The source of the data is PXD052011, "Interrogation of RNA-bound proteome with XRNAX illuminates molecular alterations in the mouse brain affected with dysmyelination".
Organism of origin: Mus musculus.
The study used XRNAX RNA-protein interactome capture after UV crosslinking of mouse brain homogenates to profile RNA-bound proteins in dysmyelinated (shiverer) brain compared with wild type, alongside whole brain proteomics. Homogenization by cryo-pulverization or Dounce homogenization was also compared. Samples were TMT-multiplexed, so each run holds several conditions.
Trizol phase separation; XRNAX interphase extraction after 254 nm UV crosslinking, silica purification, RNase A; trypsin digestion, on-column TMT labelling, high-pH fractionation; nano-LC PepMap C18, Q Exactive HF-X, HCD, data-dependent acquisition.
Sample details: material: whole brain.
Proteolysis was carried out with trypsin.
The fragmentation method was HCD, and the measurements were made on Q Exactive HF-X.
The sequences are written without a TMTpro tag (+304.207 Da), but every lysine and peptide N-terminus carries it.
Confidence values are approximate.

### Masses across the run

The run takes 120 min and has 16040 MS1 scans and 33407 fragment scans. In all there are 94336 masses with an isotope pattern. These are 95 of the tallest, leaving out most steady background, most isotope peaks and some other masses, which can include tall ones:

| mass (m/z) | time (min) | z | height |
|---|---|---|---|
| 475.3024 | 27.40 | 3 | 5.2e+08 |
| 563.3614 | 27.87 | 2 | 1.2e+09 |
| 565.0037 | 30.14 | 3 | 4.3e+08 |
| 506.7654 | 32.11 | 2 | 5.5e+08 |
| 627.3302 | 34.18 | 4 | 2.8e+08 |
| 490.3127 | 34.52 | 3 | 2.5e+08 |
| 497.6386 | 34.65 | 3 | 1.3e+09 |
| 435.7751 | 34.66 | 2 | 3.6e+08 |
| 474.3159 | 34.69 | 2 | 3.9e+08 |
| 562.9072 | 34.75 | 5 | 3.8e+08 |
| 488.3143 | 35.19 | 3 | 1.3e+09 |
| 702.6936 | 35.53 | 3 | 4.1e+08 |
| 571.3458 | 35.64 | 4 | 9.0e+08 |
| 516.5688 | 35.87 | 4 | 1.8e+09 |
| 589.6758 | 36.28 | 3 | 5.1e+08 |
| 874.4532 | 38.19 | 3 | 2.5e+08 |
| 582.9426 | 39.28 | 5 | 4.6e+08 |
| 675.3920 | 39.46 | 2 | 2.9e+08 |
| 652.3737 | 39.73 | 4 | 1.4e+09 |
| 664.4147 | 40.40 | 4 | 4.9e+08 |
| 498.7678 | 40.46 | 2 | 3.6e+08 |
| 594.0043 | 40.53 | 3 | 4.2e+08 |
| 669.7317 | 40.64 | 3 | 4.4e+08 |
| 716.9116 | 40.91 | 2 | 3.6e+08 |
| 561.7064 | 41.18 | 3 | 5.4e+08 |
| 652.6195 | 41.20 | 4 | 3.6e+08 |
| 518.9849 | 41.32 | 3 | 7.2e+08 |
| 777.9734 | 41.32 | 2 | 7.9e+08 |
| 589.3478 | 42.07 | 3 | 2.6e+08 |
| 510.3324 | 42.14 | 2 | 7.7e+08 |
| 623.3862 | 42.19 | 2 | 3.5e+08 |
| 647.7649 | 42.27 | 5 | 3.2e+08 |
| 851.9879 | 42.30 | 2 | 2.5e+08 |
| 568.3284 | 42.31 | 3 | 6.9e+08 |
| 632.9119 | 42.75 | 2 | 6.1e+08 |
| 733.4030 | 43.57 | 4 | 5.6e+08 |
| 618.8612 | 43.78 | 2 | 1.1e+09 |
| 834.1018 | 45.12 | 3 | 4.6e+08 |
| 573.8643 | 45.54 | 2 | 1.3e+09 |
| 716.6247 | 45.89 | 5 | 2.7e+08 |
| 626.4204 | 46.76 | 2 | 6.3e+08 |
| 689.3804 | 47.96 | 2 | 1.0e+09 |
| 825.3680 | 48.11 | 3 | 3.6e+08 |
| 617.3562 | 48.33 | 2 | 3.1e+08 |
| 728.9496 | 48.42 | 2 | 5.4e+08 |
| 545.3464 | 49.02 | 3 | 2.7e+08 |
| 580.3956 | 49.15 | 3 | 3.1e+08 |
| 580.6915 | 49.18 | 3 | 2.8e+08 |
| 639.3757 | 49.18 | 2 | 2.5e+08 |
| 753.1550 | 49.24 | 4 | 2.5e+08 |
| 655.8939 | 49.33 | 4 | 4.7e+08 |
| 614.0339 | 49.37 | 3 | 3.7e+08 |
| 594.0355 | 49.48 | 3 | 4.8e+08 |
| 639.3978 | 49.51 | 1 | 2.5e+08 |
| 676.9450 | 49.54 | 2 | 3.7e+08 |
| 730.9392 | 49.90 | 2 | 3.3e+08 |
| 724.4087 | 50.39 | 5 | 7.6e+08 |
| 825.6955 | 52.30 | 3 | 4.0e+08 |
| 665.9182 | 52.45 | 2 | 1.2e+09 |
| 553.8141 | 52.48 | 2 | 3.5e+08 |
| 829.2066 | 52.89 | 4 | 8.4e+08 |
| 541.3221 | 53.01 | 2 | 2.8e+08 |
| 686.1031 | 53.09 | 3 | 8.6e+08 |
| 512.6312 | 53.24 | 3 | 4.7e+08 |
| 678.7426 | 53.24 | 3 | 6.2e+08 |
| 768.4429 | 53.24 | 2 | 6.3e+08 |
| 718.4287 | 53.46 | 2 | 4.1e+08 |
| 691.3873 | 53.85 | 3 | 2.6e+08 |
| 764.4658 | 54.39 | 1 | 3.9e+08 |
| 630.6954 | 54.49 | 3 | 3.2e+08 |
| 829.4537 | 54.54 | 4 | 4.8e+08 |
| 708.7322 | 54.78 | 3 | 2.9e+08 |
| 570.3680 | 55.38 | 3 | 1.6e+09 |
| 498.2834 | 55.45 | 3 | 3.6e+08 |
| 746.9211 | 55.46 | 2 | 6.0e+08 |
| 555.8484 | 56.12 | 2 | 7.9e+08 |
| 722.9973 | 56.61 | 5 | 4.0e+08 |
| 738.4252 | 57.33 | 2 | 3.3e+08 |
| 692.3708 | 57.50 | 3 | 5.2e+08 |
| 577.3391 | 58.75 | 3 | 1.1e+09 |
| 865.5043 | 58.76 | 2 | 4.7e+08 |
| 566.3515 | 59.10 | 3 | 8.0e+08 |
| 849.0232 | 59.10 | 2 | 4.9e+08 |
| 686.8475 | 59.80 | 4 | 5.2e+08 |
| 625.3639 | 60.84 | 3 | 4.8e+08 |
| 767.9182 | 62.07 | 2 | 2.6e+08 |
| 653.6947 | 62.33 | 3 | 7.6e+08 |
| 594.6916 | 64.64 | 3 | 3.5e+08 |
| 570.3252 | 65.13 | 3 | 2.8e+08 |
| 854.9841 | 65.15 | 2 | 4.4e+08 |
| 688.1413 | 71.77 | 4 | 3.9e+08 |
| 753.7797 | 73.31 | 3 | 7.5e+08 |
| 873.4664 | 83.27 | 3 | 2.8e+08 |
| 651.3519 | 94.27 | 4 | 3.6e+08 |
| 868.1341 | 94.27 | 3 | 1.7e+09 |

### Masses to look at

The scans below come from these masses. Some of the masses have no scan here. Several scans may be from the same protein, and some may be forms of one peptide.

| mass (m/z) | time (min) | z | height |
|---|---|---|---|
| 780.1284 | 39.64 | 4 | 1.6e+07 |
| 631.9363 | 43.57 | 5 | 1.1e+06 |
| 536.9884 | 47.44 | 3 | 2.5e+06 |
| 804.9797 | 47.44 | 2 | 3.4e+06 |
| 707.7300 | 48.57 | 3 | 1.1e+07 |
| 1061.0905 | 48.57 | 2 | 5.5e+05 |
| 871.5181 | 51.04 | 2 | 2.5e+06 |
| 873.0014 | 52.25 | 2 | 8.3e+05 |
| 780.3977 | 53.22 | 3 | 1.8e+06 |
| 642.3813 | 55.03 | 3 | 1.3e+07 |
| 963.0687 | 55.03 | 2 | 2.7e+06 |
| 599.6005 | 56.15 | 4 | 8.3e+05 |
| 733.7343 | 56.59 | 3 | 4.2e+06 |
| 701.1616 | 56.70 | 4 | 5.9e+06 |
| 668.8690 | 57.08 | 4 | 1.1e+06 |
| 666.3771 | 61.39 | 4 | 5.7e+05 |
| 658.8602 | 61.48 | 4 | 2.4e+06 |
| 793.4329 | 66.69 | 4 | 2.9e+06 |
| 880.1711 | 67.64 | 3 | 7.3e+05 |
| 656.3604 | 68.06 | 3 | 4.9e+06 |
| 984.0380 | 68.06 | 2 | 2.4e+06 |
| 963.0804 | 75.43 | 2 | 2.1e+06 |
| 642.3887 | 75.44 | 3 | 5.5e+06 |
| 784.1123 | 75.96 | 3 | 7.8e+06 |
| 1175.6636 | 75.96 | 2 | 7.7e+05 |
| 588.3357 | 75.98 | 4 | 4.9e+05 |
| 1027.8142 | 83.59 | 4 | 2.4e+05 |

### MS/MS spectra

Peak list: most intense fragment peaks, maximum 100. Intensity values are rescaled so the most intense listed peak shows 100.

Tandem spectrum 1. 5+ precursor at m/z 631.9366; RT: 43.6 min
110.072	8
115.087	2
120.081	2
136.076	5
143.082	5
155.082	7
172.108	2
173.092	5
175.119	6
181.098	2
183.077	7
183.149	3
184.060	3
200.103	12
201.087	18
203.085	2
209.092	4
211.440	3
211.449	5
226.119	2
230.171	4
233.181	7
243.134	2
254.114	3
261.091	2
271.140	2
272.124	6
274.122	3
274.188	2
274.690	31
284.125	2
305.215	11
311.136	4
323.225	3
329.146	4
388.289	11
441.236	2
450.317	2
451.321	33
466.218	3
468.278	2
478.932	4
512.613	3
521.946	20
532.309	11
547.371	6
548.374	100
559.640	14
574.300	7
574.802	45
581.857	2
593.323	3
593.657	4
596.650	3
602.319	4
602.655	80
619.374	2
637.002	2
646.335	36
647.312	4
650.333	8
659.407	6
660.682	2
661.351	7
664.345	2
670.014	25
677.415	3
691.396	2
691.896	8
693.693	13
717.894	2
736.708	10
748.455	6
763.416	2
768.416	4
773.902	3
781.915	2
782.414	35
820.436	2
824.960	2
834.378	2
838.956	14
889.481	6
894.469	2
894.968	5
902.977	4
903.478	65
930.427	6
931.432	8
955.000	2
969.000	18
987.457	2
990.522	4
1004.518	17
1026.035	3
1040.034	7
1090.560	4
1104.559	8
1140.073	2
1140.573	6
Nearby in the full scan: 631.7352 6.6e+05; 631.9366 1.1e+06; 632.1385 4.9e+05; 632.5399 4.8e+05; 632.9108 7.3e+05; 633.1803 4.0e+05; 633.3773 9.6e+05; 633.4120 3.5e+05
Plausible peptides:
1. RPRPHDEELEIEMAAEAQAEPK at M+1 - fairly confident, 95%
Matched peaks: 451.321 -> y1 | 548.374 -> y2 | 274.690 -> y2++ | 677.415 -> y3 | 748.455 -> y4 | 532.309 -> b6++ | 661.351 -> b8++ | 441.236 -> b8+++ | 717.894 -> b9++ | 478.932 -> b9+++ | 782.414 -> b10++ | 521.946 -> b10+++ | 838.956 -> b11++ | 559.640 -> b11+++ | 903.478 -> b12++ | 602.655 -> b12+++ | 969.000 -> b13++ | 646.335 -> b13+++ | 1004.518 -> b14++ | 670.014 -> b14+++ | 1040.034 -> b15++ | 693.693 -> b15+++ | 1104.559 -> b16++ | 736.708 -> b16+++ | 1140.073 -> b17++ | 659.407 -> y3-H2O | 773.902 -> b10-NH3++ | 894.469 -> b12-H2O++ | 894.968 -> b12-NH3++ | 115.087 -> int AA-CO | 143.082 -> int AA | 172.108 -> int AQ-CO | 173.092 -> int AE-CO | 183.077 -> int AE-H2O | 200.103 -> int AQ | 201.087 -> int AE | 203.085 -> int MA | 243.134 -> int EL | 254.114 -> int AAE-H2O | 261.091 -> int EM | 271.140 -> int AQA | 272.124 -> int AAE | 274.122 -> int MAA | 311.136 -> int EAQ-H2O | 329.146 -> int EAQ | 110.072 -> imm. H | 305.215 -> whole tag | 1140.573 -> b17++ isotope

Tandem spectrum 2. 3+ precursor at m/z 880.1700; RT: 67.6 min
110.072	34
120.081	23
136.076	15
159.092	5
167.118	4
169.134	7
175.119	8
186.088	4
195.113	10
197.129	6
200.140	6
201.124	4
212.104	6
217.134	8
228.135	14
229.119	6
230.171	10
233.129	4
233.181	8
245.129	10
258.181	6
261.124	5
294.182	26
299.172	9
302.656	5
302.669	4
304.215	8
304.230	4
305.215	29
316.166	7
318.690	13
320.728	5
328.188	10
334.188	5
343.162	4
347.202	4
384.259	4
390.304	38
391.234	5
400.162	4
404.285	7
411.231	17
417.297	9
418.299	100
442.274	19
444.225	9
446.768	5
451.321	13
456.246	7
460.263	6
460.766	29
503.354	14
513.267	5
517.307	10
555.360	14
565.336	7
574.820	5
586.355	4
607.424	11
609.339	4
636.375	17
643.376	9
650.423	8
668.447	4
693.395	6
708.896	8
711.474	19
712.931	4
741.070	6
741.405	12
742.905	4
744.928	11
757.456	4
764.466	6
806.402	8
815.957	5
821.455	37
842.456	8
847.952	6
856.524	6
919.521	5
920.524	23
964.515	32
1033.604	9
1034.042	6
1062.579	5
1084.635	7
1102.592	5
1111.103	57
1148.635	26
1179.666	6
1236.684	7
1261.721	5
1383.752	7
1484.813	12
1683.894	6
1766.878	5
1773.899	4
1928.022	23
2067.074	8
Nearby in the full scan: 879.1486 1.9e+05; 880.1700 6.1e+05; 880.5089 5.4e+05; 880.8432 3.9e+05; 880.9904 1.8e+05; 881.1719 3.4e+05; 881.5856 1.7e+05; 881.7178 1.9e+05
Plausible peptides:
1. LPPVPFAQTFGTNLEDRK - confident, 99%
Matched peaks: 451.321 -> y1 | 607.424 -> y2 | 304.215 -> y2++ | 1179.666 -> y7 | 1236.684 -> y8 | 1383.752 -> y9 | 1484.813 -> y10 | 742.905 -> y10++ | 1683.894 -> y12 | 842.456 -> y12++ | 1928.022 -> y14 | 964.515 -> y14++ | 1062.579 -> y16++ | 1111.103 -> y17++ | 741.070 -> y17+++ | 418.299 -> b1 | 711.474 -> b4 | 1102.592 -> y17-NH3++ | 390.304 -> a1 | 294.182 -> int PPV | 316.166 -> int PFA | 391.234 -> int PPVP | 444.225 -> int PFAQ | 609.339 -> int PPVPFA | 120.081 -> imm. F | 305.215 -> whole tag | 741.405 -> y17+++ isotope

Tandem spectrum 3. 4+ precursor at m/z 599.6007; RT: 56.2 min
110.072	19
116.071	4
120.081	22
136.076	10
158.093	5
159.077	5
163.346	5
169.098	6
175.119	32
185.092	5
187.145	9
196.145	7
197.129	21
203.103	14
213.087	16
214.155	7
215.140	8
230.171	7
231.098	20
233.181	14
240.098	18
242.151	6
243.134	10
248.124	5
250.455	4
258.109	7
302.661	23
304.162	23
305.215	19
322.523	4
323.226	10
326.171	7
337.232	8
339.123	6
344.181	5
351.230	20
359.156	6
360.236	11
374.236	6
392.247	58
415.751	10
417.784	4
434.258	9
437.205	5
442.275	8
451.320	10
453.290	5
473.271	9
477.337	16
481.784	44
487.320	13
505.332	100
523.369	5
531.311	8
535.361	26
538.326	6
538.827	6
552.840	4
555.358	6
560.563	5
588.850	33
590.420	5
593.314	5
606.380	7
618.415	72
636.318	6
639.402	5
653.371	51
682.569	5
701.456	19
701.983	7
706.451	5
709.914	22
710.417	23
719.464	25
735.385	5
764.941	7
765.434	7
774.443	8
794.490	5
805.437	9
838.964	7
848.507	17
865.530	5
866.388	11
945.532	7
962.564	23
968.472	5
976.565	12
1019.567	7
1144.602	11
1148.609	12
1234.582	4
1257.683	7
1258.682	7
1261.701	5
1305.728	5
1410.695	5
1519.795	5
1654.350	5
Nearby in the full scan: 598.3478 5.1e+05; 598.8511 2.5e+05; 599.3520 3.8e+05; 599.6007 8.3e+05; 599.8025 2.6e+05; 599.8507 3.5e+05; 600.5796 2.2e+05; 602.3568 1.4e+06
Plausible peptides:
1. SILTEQLETIPKEER at M+1 - confident, 98%
Matched peaks: 175.119 -> y1 | 304.162 -> y2 | 962.564 -> y5 | 481.784 -> y5++ | 538.326 -> y6++ | 588.850 -> y7++ | 1305.728 -> y8 | 653.371 -> y8++ | 709.914 -> y9++ | 945.532 -> y13++ | 392.247 -> b1 | 505.332 -> b2 | 618.415 -> b3 | 719.464 -> b4 | 848.507 -> b5 | 976.565 -> b6 | 158.093 -> y1-NH3 | 473.271 -> y5-NH3++ | 764.941 -> y10-H2O++ | 765.434 -> y10-NH3++ | 487.320 -> b2-H2O | 701.456 -> b4-H2O | 477.337 -> a2 | 590.420 -> a3 | 187.145 -> int LT-CO | 197.129 -> int LT-H2O | 203.103 -> int TE-CO | 213.087 -> int TE-H2O | 214.155 -> int QL-CO | 215.140 -> int LT | 231.098 -> int TE | 240.098 -> int EQ-H2O | 242.151 -> int QL | 243.134 -> int LE | 258.109 -> int EQ | 326.171 -> int LTE-H2O | 344.181 -> int LTE | 359.156 -> int TEQ | 305.215 -> whole tag | 538.827 -> y6++ isotope | 710.417 -> y9++ isotope

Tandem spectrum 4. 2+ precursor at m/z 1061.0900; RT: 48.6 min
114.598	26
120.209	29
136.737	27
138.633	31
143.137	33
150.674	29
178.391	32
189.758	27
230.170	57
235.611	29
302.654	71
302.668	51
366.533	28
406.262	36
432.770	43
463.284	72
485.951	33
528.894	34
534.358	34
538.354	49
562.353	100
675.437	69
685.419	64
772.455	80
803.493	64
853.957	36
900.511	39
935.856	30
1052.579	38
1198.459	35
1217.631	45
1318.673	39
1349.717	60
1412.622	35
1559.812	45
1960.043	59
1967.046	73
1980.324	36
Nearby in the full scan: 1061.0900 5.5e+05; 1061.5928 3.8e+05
Plausible peptides:
1. TGVIQTSTEQSFSK - confident, 99%
Matched peaks: 538.354 -> y2 | 685.419 -> y3 | 772.455 -> y4 | 900.511 -> y5 | 1217.631 -> y8 | 1318.673 -> y9 | 1559.812 -> y11 | 406.262 -> b1 | 463.284 -> b2 | 562.353 -> b3 | 675.437 -> b4 | 803.493 -> b5 | 1349.717 -> b10 | 534.358 -> a3 | 1052.579 -> precursor-NH3++

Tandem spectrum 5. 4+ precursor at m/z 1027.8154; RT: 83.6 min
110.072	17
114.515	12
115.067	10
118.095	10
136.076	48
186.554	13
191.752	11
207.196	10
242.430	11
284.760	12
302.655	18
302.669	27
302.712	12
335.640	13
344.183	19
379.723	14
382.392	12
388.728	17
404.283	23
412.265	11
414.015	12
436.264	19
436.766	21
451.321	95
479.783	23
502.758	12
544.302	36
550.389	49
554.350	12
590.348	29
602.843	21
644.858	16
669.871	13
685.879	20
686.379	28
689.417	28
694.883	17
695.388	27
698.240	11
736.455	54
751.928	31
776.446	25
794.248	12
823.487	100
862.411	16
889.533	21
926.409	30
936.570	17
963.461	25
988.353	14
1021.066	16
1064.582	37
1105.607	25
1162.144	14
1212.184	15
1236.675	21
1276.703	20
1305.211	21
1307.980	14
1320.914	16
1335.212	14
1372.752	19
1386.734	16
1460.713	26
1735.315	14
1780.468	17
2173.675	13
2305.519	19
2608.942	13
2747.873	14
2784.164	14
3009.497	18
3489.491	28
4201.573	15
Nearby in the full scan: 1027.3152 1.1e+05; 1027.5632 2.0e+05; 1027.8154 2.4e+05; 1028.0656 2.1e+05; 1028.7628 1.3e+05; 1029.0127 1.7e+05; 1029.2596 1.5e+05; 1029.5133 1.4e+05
Plausible peptides:
1. VADVSISEVTTLLGN[Deamidated]VHSPVVEGYVGENISGEVK at M+1 - fairly confident, 90%
Matched peaks: 451.321 -> y1 | 550.389 -> y2 | 736.455 -> y4 | 823.487 -> y5 | 936.570 -> y6 | 1236.675 -> y9 | 404.283 -> b1 | 590.348 -> b3 | 689.417 -> b4 | 776.446 -> b5 | 889.533 -> b6 | 1105.607 -> b8 | 1021.066 -> b17++ | 1064.582 -> b18++ | 1212.184 -> b21++ | 1276.703 -> b22++ | 1305.211 -> b23++ | 1386.734 -> b24++ | 110.072 -> imm. H | 136.076 -> imm. Y

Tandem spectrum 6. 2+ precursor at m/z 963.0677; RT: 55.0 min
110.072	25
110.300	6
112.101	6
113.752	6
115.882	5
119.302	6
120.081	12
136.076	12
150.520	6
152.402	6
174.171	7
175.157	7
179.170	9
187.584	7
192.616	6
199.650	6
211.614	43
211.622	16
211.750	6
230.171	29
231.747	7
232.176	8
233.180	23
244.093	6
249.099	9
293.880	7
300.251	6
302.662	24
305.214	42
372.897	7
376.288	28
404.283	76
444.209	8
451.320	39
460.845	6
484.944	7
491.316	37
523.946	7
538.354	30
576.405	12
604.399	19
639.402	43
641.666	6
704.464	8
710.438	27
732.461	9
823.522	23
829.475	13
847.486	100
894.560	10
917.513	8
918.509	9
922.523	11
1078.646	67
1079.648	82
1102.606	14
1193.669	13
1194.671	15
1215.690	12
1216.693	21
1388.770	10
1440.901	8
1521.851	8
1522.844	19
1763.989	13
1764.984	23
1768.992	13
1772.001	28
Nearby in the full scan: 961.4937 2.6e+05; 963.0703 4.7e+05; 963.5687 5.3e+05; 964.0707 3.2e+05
Plausible peptides:
1. VSLQDPSALATSK - confident, 99%
Matched peaks: 451.320 -> y1 | 538.354 -> y2 | 639.402 -> y3 | 710.438 -> y4 | 823.522 -> y5 | 894.560 -> y6 | 1078.646 -> y8 | 1193.669 -> y9 | 1521.851 -> y12 | 404.283 -> b1 | 491.316 -> b2 | 604.399 -> b3 | 732.461 -> b4 | 847.486 -> b5 | 1102.606 -> b8 | 1215.690 -> b9 | 829.475 -> b5-H2O | 376.288 -> a1 | 576.405 -> a3 | 704.464 -> a4 | 244.093 -> int QD | 444.209 -> int SLQD | 305.214 -> whole tag | 1079.648 -> y8 isotope | 1194.671 -> y9 isotope

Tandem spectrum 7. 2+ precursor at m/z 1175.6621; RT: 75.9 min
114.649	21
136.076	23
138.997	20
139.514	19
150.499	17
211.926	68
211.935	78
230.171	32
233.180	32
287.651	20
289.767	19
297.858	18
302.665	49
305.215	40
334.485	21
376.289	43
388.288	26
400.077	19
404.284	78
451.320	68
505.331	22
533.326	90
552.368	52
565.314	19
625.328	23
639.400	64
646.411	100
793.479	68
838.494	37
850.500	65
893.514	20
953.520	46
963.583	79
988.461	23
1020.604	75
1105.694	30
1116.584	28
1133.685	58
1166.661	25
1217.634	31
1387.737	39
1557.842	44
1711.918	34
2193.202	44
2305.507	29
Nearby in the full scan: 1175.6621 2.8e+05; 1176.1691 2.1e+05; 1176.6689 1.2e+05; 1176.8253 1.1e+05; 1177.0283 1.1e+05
Plausible peptides:
1. VELFGLGITYDQASTK - confident, 99%
Matched peaks: 451.320 -> y1 | 552.368 -> y2 | 639.400 -> y3 | 838.494 -> y5 | 953.520 -> y6 | 1116.584 -> y7 | 1217.634 -> y8 | 1387.737 -> y10 | 1557.842 -> y12 | 404.284 -> b1 | 533.326 -> b2 | 646.411 -> b3 | 793.479 -> b4 | 850.500 -> b5 | 963.583 -> b6 | 1020.604 -> b7 | 1133.685 -> b8 | 1711.918 -> b13 | 376.289 -> a1 | 505.331 -> a2 | 1105.694 -> a8 | 1166.661 -> precursor-H2O++ | 136.076 -> imm. Y | 305.215 -> whole tag

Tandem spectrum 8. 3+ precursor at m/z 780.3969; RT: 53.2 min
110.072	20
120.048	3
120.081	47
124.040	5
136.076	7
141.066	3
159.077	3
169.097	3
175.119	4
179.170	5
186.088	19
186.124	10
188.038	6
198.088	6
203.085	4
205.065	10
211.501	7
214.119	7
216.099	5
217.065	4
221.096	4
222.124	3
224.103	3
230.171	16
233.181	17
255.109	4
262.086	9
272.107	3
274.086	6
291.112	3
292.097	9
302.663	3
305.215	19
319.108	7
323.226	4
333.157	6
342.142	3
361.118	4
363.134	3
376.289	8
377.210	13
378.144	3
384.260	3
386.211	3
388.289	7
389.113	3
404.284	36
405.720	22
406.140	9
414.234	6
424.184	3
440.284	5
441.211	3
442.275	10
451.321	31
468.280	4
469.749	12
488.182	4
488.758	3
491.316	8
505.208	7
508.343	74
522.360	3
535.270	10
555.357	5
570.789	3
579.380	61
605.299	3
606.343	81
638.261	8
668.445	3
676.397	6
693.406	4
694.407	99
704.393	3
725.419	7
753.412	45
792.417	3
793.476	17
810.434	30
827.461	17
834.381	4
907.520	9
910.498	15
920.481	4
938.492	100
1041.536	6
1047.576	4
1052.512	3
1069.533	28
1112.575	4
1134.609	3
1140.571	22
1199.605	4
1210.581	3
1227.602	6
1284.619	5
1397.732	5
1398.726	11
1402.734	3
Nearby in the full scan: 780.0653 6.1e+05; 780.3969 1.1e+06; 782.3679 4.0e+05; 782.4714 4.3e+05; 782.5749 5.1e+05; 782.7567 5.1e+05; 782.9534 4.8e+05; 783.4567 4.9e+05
Plausible peptides:
1. VSDFGQMASGM[Oxidation]NVDAGK at M+1 - confident, 99%
Matched peaks: 451.321 -> y1 | 508.343 -> y2 | 579.380 -> y3 | 694.407 -> y4 | 793.476 -> y5 | 907.520 -> y6 | 404.284 -> b1 | 491.316 -> b2 | 606.343 -> b3 | 753.412 -> b4 | 810.434 -> b5 | 938.492 -> b6 | 1069.533 -> b7 | 1140.571 -> b8 | 1227.602 -> b9 | 1284.619 -> b10 | 676.397 -> y4-H2O | 1047.576 -> y8-CH4SO | 1134.609 -> y9-CH4SO | 792.417 -> b5-H2O | 920.481 -> b6-H2O | 1052.512 -> b7-NH3 | 1210.581 -> b9-NH3 | 376.289 -> a1 | 725.419 -> a4 | 910.498 -> a6 | 1041.536 -> a7 | 1112.575 -> a8 | 1199.605 -> a9 | 141.066 -> int AS-H2O | 159.077 -> int AS | 186.088 -> int GQ | 186.124 -> int NV-CO | 198.088 -> int ASG-H2O | 203.085 -> int MA | 205.065 -> int GM[Oxidation] | 214.119 -> int NV | 216.099 -> int ASG | 262.086 -> int M[Oxidation]N | 274.086 -> int SGM[Oxidation]-H2O | 292.097 -> int SGM[Oxidation] | 319.108 -> int GM[Oxidation]N | 333.157 -> int FGQ | 363.134 -> int ASGM[Oxidation] | 406.140 -> int SGM[Oxidation]N | 120.081 -> imm. F | 305.215 -> whole tag

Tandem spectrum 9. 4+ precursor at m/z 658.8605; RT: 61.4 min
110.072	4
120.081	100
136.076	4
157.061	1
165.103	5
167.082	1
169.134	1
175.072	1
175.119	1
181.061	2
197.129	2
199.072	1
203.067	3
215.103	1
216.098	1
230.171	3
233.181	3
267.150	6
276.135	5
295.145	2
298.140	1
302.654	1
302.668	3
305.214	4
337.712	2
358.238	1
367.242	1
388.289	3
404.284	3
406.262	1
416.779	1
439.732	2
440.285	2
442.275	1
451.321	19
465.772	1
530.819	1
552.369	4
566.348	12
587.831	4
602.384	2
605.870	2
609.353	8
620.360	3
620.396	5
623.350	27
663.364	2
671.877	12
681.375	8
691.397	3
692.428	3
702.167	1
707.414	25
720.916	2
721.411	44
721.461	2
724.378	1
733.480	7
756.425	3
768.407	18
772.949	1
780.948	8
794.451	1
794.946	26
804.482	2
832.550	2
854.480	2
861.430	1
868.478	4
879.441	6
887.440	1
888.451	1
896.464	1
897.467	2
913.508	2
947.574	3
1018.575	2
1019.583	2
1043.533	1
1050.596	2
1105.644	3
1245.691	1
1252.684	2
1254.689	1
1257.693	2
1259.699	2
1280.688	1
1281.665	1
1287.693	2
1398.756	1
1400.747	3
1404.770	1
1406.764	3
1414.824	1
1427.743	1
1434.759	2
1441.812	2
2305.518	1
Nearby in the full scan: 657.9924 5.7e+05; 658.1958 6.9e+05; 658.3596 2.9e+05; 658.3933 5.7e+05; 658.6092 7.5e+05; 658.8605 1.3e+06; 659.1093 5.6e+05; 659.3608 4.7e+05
Plausible peptides:
1. VSEGPRPFAPVFFQSDDK at M+1 - confident, 99%
Matched peaks: 451.321 -> y1 | 566.348 -> y2 | 681.375 -> y3 | 768.407 -> y4 | 896.464 -> y5 | 1043.533 -> y6 | 404.284 -> b1 | 620.360 -> b3 | 465.772 -> b6++ | 587.831 -> b8++ | 1245.691 -> b9 | 623.350 -> b9++ | 671.877 -> b10++ | 1441.812 -> b11 | 721.411 -> b11++ | 794.946 -> b12++ | 868.478 -> b13++ | 663.364 -> y3-H2O | 879.441 -> y5-NH3 | 439.732 -> y5-H2O++ | 756.425 -> b5-H2O | 913.508 -> b6-NH3 | 169.134 -> int PV-CO | 175.072 -> int SD-CO | 197.129 -> int PV | 203.067 -> int SD | 216.098 -> int QS | 267.150 -> int FF-CO | 276.135 -> int FQ | 295.145 -> int FF | 120.081 -> imm. F | 305.214 -> whole tag | 897.467 -> y5 isotope

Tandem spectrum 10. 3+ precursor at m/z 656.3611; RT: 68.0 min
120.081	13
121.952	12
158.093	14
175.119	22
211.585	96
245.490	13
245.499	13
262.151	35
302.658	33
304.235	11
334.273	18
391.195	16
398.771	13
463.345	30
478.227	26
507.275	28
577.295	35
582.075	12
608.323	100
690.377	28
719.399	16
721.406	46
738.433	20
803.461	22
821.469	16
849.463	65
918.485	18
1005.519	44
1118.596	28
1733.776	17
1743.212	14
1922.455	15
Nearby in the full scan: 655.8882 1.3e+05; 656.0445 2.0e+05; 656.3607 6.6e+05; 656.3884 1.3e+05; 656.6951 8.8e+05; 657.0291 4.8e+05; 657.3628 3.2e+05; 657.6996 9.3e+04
Plausible peptides:
1. SDTLQISDLLVSESR - confident, 99%
Matched peaks: 175.119 -> y1 | 262.151 -> y2 | 391.195 -> y3 | 478.227 -> y4 | 577.295 -> y5 | 690.377 -> y6 | 803.461 -> y7 | 918.485 -> y8 | 1005.519 -> y9 | 1118.596 -> y10 | 507.275 -> b2 | 608.323 -> b3 | 721.406 -> b4 | 849.463 -> b5 | 158.093 -> y1-NH3 | 821.469 -> a5

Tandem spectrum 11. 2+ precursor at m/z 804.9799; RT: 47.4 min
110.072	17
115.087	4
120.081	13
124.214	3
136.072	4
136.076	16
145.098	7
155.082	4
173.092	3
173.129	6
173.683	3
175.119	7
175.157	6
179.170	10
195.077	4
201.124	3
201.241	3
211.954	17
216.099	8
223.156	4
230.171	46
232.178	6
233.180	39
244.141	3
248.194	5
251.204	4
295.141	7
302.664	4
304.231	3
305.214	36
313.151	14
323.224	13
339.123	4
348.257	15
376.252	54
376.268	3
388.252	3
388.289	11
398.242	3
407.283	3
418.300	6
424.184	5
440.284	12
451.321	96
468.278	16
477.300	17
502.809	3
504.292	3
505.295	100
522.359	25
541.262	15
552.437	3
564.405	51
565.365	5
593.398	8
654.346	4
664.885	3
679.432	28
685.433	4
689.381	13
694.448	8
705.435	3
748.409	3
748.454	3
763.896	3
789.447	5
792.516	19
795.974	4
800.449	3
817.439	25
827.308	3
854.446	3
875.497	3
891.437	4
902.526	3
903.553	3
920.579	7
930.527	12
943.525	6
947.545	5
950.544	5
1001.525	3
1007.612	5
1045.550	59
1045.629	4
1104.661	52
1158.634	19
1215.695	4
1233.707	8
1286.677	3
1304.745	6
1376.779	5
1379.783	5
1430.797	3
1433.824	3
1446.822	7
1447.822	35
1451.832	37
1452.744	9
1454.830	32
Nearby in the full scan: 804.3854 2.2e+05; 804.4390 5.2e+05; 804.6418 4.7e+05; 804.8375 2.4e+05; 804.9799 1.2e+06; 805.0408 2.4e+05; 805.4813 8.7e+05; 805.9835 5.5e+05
Plausible peptides:
1. AEPSQLDIK - confident, 99%
Matched peaks: 451.321 -> y1 | 564.405 -> y2 | 679.432 -> y3 | 792.516 -> y4 | 920.579 -> y5 | 1007.612 -> y6 | 1104.661 -> y7 | 1233.707 -> y8 | 376.252 -> b1 | 505.295 -> b2 | 689.381 -> b4 | 817.439 -> b5 | 930.527 -> b6 | 1045.550 -> b7 | 1158.634 -> b8 | 388.252 -> y4-NH3++ | 903.553 -> y5-NH3 | 1215.695 -> y8-H2O | 348.257 -> a1 | 477.300 -> a2 | 789.447 -> a5 | 902.526 -> a6 | 795.974 -> precursor-H2O++ | 216.099 -> int SQ | 295.141 -> int PSQ-H2O | 313.151 -> int PSQ | 541.262 -> int PSQLD | 654.346 -> int PSQLDI | 305.214 -> whole tag

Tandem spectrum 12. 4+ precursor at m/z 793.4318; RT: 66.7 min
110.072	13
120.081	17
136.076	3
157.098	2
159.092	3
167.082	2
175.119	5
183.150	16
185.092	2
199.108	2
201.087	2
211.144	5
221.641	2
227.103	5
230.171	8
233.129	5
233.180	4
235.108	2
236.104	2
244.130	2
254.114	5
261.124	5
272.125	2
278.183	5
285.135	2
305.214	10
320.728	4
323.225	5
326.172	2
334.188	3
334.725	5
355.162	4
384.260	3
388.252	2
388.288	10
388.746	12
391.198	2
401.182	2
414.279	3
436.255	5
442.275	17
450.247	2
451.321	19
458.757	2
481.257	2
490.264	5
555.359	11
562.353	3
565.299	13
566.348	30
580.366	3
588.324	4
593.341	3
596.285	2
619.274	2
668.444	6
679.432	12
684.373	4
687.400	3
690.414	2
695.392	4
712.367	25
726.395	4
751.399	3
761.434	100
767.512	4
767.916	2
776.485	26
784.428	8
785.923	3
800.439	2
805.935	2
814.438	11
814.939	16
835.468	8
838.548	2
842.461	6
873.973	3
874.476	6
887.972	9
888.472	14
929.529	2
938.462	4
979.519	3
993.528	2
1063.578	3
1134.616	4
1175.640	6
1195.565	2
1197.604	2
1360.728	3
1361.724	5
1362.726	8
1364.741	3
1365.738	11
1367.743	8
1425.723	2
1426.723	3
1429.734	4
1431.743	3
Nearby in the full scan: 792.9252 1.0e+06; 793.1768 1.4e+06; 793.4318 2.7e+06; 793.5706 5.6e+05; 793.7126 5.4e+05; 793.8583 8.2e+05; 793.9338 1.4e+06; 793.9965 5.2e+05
Plausible peptides:
1. MEFPEQEKFPSSFAEPLDK at M+2 - confident, 99%
Matched peaks: 451.321 -> y1 | 566.348 -> y2 | 679.432 -> y3 | 776.485 -> y4 | 388.746 -> y4++ | 436.255 -> b1 | 565.299 -> b2 | 712.367 -> b3 | 938.462 -> b5 | 1195.565 -> b7 | 814.438 -> b8++ | 887.972 -> b9++ | 684.373 -> a3 | 254.114 -> int PSS-H2O | 272.125 -> int PSS | 326.172 -> int PLD | 355.162 -> int PEQ | 619.274 -> int PSSFAE | 690.414 -> int QEK | 1063.578 -> int PEQEKF | 120.081 -> imm. F | 305.214 -> whole tag | 814.939 -> b8++ isotope | 888.472 -> b9++ isotope

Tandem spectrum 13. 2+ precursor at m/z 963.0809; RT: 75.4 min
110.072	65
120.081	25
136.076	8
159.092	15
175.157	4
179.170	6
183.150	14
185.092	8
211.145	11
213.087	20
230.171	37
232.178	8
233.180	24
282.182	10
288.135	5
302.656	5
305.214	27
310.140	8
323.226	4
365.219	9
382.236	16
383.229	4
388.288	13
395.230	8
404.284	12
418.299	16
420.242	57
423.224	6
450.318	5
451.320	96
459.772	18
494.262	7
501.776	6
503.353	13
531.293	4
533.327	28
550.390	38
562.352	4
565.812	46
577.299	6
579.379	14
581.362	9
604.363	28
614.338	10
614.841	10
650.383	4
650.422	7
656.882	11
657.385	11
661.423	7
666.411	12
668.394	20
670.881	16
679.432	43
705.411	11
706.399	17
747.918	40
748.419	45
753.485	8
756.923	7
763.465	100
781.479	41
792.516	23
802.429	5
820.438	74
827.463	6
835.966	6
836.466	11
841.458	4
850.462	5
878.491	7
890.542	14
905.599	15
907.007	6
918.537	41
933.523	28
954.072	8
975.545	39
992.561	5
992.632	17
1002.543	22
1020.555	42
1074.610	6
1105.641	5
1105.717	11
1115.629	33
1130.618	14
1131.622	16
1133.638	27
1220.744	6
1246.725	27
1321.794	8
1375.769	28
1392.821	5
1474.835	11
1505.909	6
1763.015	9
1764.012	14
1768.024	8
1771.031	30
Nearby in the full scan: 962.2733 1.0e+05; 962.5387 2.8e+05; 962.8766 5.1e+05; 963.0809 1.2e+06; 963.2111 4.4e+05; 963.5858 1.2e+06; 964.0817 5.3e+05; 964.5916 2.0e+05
Plausible peptides:
1. DLATDLSLIEVK - confident, 99%
Matched peaks: 451.320 -> y1 | 550.390 -> y2 | 679.432 -> y3 | 792.516 -> y4 | 905.599 -> y5 | 992.632 -> y6 | 1105.717 -> y7 | 1220.744 -> y8 | 1321.794 -> y9 | 1392.821 -> y10 | 1505.909 -> y11 | 420.242 -> b1 | 533.327 -> b2 | 604.363 -> b3 | 705.411 -> b4 | 820.438 -> b5 | 933.523 -> b6 | 1020.555 -> b7 | 1133.638 -> b8 | 1246.725 -> b9 | 1375.769 -> b10 | 1474.835 -> b11 | 661.423 -> y3-H2O | 802.429 -> b5-H2O | 1002.543 -> b7-H2O | 1115.629 -> b8-H2O | 992.561 -> a7 | 1105.641 -> a8 | 954.072 -> precursor-H2O++ | 305.214 -> whole tag

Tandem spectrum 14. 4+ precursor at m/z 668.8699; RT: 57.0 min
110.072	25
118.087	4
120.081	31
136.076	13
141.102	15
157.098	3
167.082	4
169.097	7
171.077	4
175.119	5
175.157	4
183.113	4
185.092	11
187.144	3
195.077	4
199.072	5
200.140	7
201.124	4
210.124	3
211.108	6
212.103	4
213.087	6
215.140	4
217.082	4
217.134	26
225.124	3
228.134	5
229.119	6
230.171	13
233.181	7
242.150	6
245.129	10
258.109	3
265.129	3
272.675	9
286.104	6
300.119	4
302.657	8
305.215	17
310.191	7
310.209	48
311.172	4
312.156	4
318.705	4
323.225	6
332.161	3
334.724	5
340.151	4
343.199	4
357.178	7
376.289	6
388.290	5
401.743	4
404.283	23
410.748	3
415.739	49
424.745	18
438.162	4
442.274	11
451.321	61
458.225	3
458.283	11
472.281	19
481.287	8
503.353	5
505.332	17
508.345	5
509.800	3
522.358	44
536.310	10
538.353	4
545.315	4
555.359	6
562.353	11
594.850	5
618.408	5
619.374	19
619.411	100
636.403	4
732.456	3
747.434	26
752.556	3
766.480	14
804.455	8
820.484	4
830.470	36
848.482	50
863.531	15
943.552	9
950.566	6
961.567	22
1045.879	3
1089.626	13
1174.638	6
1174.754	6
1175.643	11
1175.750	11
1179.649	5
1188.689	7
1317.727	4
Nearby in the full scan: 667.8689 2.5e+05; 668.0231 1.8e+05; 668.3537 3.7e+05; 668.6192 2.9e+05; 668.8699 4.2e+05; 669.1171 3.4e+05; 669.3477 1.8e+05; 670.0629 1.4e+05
Plausible peptides:
1. VTGGQTIQVETSSESPFPAK at M+1 - confident, 99%
Matched peaks: 451.321 -> y1 | 522.358 -> y2 | 619.411 -> y3 | 310.209 -> y3++ | 766.480 -> y4 | 863.531 -> y5 | 950.566 -> y6 | 404.283 -> b1 | 505.332 -> b2 | 562.353 -> b3 | 619.374 -> b4 | 747.434 -> b5 | 848.482 -> b6 | 961.567 -> b7 | 1089.626 -> b8 | 1188.689 -> b9 | 1317.727 -> b10 | 830.470 -> b6-H2O | 943.552 -> b7-H2O | 376.289 -> a1 | 820.484 -> a6 | 141.102 -> int PA-CO | 157.098 -> int SP-CO | 167.082 -> int SP-H2O | 169.097 -> int PA | 185.092 -> int SP | 187.144 -> int TI-CO | 199.072 -> int SE-H2O | 200.140 -> int QV-CO | 201.124 -> int VE-CO | 211.108 -> int VE-H2O | 215.140 -> int TI | 217.082 -> int SE | 217.134 -> int PF-CO | 228.134 -> int QV | 229.119 -> int VE | 242.150 -> int IQ | 245.129 -> int PF | 332.161 -> int SPF | 343.199 -> int QTI | 357.178 -> int QVE | 458.225 -> int QVET | 120.081 -> imm. F | 305.215 -> whole tag

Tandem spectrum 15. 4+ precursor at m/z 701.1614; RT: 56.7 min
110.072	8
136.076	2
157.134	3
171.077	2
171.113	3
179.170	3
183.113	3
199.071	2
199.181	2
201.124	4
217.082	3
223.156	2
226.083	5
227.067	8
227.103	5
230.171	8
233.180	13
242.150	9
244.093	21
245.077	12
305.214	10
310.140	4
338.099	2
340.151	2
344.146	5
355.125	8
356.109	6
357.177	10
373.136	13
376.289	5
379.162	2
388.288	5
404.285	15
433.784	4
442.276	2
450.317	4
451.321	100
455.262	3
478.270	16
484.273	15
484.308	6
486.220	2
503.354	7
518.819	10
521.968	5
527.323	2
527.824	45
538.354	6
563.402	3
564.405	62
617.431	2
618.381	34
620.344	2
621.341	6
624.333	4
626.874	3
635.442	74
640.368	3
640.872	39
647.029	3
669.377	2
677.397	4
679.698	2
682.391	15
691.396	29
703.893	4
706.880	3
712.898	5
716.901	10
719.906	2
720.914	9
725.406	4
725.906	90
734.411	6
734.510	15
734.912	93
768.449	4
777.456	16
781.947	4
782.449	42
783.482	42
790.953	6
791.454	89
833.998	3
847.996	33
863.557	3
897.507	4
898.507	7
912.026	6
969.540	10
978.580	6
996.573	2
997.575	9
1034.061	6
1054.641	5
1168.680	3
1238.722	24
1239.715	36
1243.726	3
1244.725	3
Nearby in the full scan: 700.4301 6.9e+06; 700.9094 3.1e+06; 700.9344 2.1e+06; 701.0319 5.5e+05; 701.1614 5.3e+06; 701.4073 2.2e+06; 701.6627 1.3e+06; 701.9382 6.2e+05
Plausible peptides:
1. KETSPETSLIQDEVALK at M+1 - confident, 99%
Matched peaks: 451.321 -> y1 | 564.405 -> y2 | 635.442 -> y3 | 734.510 -> y4 | 863.557 -> y5 | 978.580 -> y6 | 433.784 -> b2++ | 484.308 -> b3++ | 1054.641 -> b4 | 527.824 -> b4++ | 640.872 -> b6++ | 691.396 -> b7++ | 734.912 -> b8++ | 791.454 -> b9++ | 847.996 -> b10++ | 912.026 -> b11++ | 969.540 -> b12++ | 1034.061 -> b13++ | 617.431 -> y3-H2O | 518.819 -> b4-H2O++ | 682.391 -> b7-H2O++ | 725.906 -> b8-H2O++ | 782.449 -> b9-H2O++ | 171.113 -> int VA | 183.113 -> int SL-H2O | 201.124 -> int SL | 217.082 -> int DE-CO | 227.067 -> int DE-H2O | 227.103 -> int PE | 242.150 -> int IQ | 244.093 -> int QD | 245.077 -> int DE | 344.146 -> int DEV | 355.125 -> int QDE-H2O | 357.177 -> int IQD | 373.136 -> int QDE | 486.220 -> int IQDE | 305.214 -> whole tag

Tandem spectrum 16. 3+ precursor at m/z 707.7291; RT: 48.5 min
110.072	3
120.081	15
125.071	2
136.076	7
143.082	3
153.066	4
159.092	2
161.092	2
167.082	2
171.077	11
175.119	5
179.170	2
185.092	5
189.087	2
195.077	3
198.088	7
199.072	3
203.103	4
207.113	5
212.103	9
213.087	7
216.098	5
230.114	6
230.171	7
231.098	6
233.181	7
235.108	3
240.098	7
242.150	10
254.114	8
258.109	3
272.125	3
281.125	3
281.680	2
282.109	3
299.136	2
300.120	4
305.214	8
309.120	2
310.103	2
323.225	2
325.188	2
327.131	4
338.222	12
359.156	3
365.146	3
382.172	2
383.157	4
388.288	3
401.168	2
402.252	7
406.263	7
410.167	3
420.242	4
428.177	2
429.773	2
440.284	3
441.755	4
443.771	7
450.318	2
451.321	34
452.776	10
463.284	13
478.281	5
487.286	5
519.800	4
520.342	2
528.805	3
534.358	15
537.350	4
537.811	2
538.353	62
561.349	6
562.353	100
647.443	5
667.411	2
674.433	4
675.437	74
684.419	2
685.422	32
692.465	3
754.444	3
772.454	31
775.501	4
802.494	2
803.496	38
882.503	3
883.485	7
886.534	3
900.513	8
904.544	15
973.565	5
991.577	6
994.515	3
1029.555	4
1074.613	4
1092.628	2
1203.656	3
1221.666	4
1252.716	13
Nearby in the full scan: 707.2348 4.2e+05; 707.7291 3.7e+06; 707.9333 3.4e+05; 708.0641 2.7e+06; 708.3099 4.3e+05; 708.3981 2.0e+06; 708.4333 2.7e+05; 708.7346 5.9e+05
The same neutral mass as scan 4, at another charge and at about the same time. Recurring here: that scan's b2, b3, b4, b5, y2, y3, y4 and y5.
Plausible peptides:
1. TGVIQTSTEQSFSK - confident, 99%
Matched peaks: 451.321 -> y1 | 538.353 -> y2 | 685.422 -> y3 | 772.454 -> y4 | 900.513 -> y5 | 1029.555 -> y6 | 406.263 -> b1 | 463.284 -> b2 | 562.353 -> b3 | 675.437 -> b4 | 803.496 -> b5 | 904.544 -> b6 | 991.577 -> b7 | 1092.628 -> b8 | 1221.666 -> b9 | 520.342 -> y2-H2O | 667.411 -> y3-H2O | 754.444 -> y4-H2O | 882.503 -> y5-H2O | 883.485 -> y5-NH3 | 441.755 -> y5-H2O++ | 886.534 -> b6-H2O | 973.565 -> b7-H2O | 1074.613 -> b8-H2O | 1203.656 -> b9-H2O | 534.358 -> a3 | 647.443 -> a4 | 775.501 -> a5 | 161.092 -> int TS-CO | 171.077 -> int TS-H2O | 189.087 -> int TS | 198.088 -> int QS-H2O | 203.103 -> int TE-CO | 207.113 -> int SF-CO | 212.103 -> int QT-H2O | 213.087 -> int TE-H2O | 216.098 -> int QS | 230.114 -> int QT | 231.098 -> int TE | 235.108 -> int SF | 240.098 -> int EQ-H2O | 242.150 -> int IQ | 258.109 -> int EQ | 359.156 -> int TEQ | 120.081 -> imm. F | 305.214 -> whole tag

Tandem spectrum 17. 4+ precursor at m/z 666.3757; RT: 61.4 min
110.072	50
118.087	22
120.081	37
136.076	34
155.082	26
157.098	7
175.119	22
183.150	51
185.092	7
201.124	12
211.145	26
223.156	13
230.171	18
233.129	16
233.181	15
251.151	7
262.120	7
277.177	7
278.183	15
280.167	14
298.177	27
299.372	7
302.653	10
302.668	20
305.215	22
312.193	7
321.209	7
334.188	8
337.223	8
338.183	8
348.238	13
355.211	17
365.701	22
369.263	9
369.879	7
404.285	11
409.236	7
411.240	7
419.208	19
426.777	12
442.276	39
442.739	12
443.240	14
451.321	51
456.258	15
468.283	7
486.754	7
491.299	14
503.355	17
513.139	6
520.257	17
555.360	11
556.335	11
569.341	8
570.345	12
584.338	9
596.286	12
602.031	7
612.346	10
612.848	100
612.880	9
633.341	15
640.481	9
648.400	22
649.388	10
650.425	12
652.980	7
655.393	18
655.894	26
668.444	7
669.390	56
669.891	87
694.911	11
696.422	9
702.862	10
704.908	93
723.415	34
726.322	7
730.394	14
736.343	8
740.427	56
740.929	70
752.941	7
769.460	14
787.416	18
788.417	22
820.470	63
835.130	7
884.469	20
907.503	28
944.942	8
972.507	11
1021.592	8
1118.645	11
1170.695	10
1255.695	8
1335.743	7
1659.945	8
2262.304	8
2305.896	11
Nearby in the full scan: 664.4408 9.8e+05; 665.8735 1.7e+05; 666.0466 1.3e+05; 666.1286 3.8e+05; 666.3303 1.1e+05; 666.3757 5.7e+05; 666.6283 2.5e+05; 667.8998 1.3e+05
Plausible peptides:
1. KDEWGLAAPISPGPLTPM[Oxidation]R at M+2 - fairly confident, 95%
Matched peaks: 175.119 -> y1 | 419.208 -> y3 | 520.257 -> y4 | 633.341 -> y5 | 730.394 -> y6 | 365.701 -> y6++ | 787.416 -> y7 | 884.469 -> y8 | 442.739 -> y8++ | 369.263 -> b1++ | 426.777 -> b2++ | 491.299 -> b3++ | 584.338 -> b4++ | 612.848 -> b5++ | 669.390 -> b6++ | 704.908 -> b7++ | 740.427 -> b8++ | 355.211 -> y3-CH4SO | 456.258 -> y4-CH4SO | 569.341 -> y5-CH4SO | 723.415 -> y7-CH4SO | 820.470 -> y8-CH4SO | 907.503 -> y9-CH4SO | 280.167 -> int PIS-H2O | 298.177 -> int PIS | 312.193 -> int PLT | 305.215 -> whole tag | 443.240 -> y8++ isotope | 570.345 -> y5-CH4SO isotope | 669.891 -> b6++ isotope | 740.929 -> b8++ isotope | 788.417 -> y7 isotope

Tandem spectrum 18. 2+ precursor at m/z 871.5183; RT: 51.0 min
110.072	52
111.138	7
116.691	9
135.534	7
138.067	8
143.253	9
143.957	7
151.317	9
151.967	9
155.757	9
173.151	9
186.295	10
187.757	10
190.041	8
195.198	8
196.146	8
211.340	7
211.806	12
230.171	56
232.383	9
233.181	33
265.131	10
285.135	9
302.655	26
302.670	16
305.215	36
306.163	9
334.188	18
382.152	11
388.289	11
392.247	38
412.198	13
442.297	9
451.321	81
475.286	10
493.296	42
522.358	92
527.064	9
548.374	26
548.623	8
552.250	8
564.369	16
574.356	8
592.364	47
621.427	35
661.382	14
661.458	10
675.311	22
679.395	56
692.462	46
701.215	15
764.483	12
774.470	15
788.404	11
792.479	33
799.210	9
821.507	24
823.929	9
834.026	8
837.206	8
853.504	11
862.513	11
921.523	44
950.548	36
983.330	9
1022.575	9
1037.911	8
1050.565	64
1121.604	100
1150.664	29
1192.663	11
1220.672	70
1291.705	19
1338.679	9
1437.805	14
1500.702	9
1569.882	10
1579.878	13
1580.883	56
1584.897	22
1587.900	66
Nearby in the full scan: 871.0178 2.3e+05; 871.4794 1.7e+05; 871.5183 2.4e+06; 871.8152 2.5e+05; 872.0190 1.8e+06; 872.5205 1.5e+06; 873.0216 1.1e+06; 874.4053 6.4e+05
Plausible peptides:
1. STVSIEEAVAK - confident, 99%
Matched peaks: 451.321 -> y1 | 522.358 -> y2 | 621.427 -> y3 | 692.462 -> y4 | 821.507 -> y5 | 950.548 -> y6 | 1150.664 -> y8 | 392.247 -> b1 | 493.296 -> b2 | 592.364 -> b3 | 679.395 -> b4 | 792.479 -> b5 | 921.523 -> b6 | 1050.565 -> b7 | 1121.604 -> b8 | 1220.672 -> b9 | 1291.705 -> b10 | 475.286 -> b2-H2O | 574.356 -> b3-H2O | 661.382 -> b4-H2O | 774.470 -> b5-H2O | 564.369 -> a3 | 764.483 -> a5 | 1022.575 -> a7 | 862.513 -> precursor-H2O++ | 305.215 -> whole tag

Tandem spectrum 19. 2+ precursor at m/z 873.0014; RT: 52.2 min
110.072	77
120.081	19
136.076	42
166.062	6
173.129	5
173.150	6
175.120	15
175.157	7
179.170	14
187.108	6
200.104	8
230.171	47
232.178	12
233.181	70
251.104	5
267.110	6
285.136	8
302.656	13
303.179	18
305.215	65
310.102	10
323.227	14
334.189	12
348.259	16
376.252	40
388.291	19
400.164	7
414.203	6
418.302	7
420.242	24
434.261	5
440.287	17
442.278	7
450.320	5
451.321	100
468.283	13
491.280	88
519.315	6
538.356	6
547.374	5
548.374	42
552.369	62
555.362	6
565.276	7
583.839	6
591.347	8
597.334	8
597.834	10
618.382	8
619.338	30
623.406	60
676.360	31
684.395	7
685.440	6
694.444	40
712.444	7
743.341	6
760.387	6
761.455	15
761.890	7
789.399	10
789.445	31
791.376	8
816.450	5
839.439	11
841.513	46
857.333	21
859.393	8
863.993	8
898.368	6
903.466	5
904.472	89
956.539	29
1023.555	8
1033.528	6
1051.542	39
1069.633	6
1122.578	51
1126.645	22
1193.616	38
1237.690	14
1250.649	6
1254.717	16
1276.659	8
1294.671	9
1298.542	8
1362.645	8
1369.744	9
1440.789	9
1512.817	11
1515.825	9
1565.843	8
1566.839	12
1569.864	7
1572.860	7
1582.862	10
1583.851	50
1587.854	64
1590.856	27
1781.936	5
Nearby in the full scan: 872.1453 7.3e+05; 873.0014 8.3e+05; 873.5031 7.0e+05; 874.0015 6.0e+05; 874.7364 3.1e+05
Plausible peptides:
1. ADQGLDFAATK - fairly confident, 90%
Matched peaks: 451.321 -> y1 | 552.369 -> y2 | 623.406 -> y3 | 694.444 -> y4 | 841.513 -> y5 | 956.539 -> y6 | 1069.633 -> y7 | 1126.645 -> y8 | 1369.744 -> y10 | 376.252 -> b1 | 491.280 -> b2 | 619.338 -> b3 | 676.360 -> b4 | 789.445 -> b5 | 904.472 -> b6 | 1051.542 -> b7 | 1122.578 -> b8 | 1193.616 -> b9 | 1294.671 -> b10 | 1033.528 -> b7-H2O | 1276.659 -> b10-H2O | 348.259 -> a1 | 591.347 -> a3 | 863.993 -> precursor-H2O++ | 120.081 -> imm. F | 305.215 -> whole tag

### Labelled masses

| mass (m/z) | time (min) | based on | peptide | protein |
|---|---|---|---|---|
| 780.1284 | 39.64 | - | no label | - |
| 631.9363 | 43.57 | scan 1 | RPRPHDEELEIEMAAEAQAEPK at M+1 | Map2 |
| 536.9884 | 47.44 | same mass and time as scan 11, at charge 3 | AEPSQLDIK | Map2 |
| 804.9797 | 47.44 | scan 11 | AEPSQLDIK | Map2 |
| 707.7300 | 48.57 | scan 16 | TGVIQTSTEQSFSK | Map2 |
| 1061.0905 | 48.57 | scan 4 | TGVIQTSTEQSFSK | Map2 |
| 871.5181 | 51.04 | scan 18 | STVSIEEAVAK | Map2 |
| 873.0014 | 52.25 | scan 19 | ADQGLDFAATK | Map2 |
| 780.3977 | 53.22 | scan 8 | VSDFGQMASGM[Oxidation]NVDAGK at M+1 | Map2 |
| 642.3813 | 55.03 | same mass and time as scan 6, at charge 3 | VSLQDPSALATSK | Map2 |
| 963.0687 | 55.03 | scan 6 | VSLQDPSALATSK | Map2 |
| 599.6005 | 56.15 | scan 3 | SILTEQLETIPKEER at M+1 | Map2 |
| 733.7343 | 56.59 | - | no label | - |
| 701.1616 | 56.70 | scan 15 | KETSPETSLIQDEVALK at M+1 | Map2 |
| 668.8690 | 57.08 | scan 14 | VTGGQTIQVETSSESPFPAK at M+1 | Map2 |
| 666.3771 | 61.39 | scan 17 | KDEWGLAAPISPGPLTPM[Oxidation]R at M+2 | Map2 |
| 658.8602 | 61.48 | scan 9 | VSEGPRPFAPVFFQSDDK at M+1 | Map2 |
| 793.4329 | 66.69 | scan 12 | MEFPEQEKFPSSFAEPLDK at M+2 | Map2 |
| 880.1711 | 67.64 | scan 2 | LPPVPFAQTFGTNLEDRK | Map2 |
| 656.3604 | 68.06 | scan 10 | SDTLQISDLLVSESR | Map2 |
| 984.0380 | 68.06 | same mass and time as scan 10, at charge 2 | SDTLQISDLLVSESR | Map2 |
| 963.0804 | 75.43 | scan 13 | DLATDLSLIEVK | Map2 |
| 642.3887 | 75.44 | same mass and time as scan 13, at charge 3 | DLATDLSLIEVK | Map2 |
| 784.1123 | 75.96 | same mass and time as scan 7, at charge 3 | VELFGLGITYDQASTK | Map2 |
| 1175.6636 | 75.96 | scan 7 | VELFGLGITYDQASTK | Map2 |
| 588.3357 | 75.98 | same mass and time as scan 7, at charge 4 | VELFGLGITYDQASTK | Map2 |
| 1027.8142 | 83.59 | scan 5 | VADVSISEVTTLLGN[Deamidated]VHSPVVEGYVGENISGEVK at M+1 | Map2 |

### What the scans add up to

- Scans 1, 2, 3, 4, 5, 6, 7, 8, 9, 10, 11, 12, 13, 14, 15, 16, 17, 18 and 19: 18 peptides of Microtubule-associated protein 2 (Map2, P20357). These scans cover residues 159-177, 219-236, 273-291, 332-362, 378-411, 444-454, 466-479, 776-795, 909-920, 989-1004, 1036-1072, 1158-1174, 1258-1272, 1328-1349 and 1403-1417 of its 1828 residues.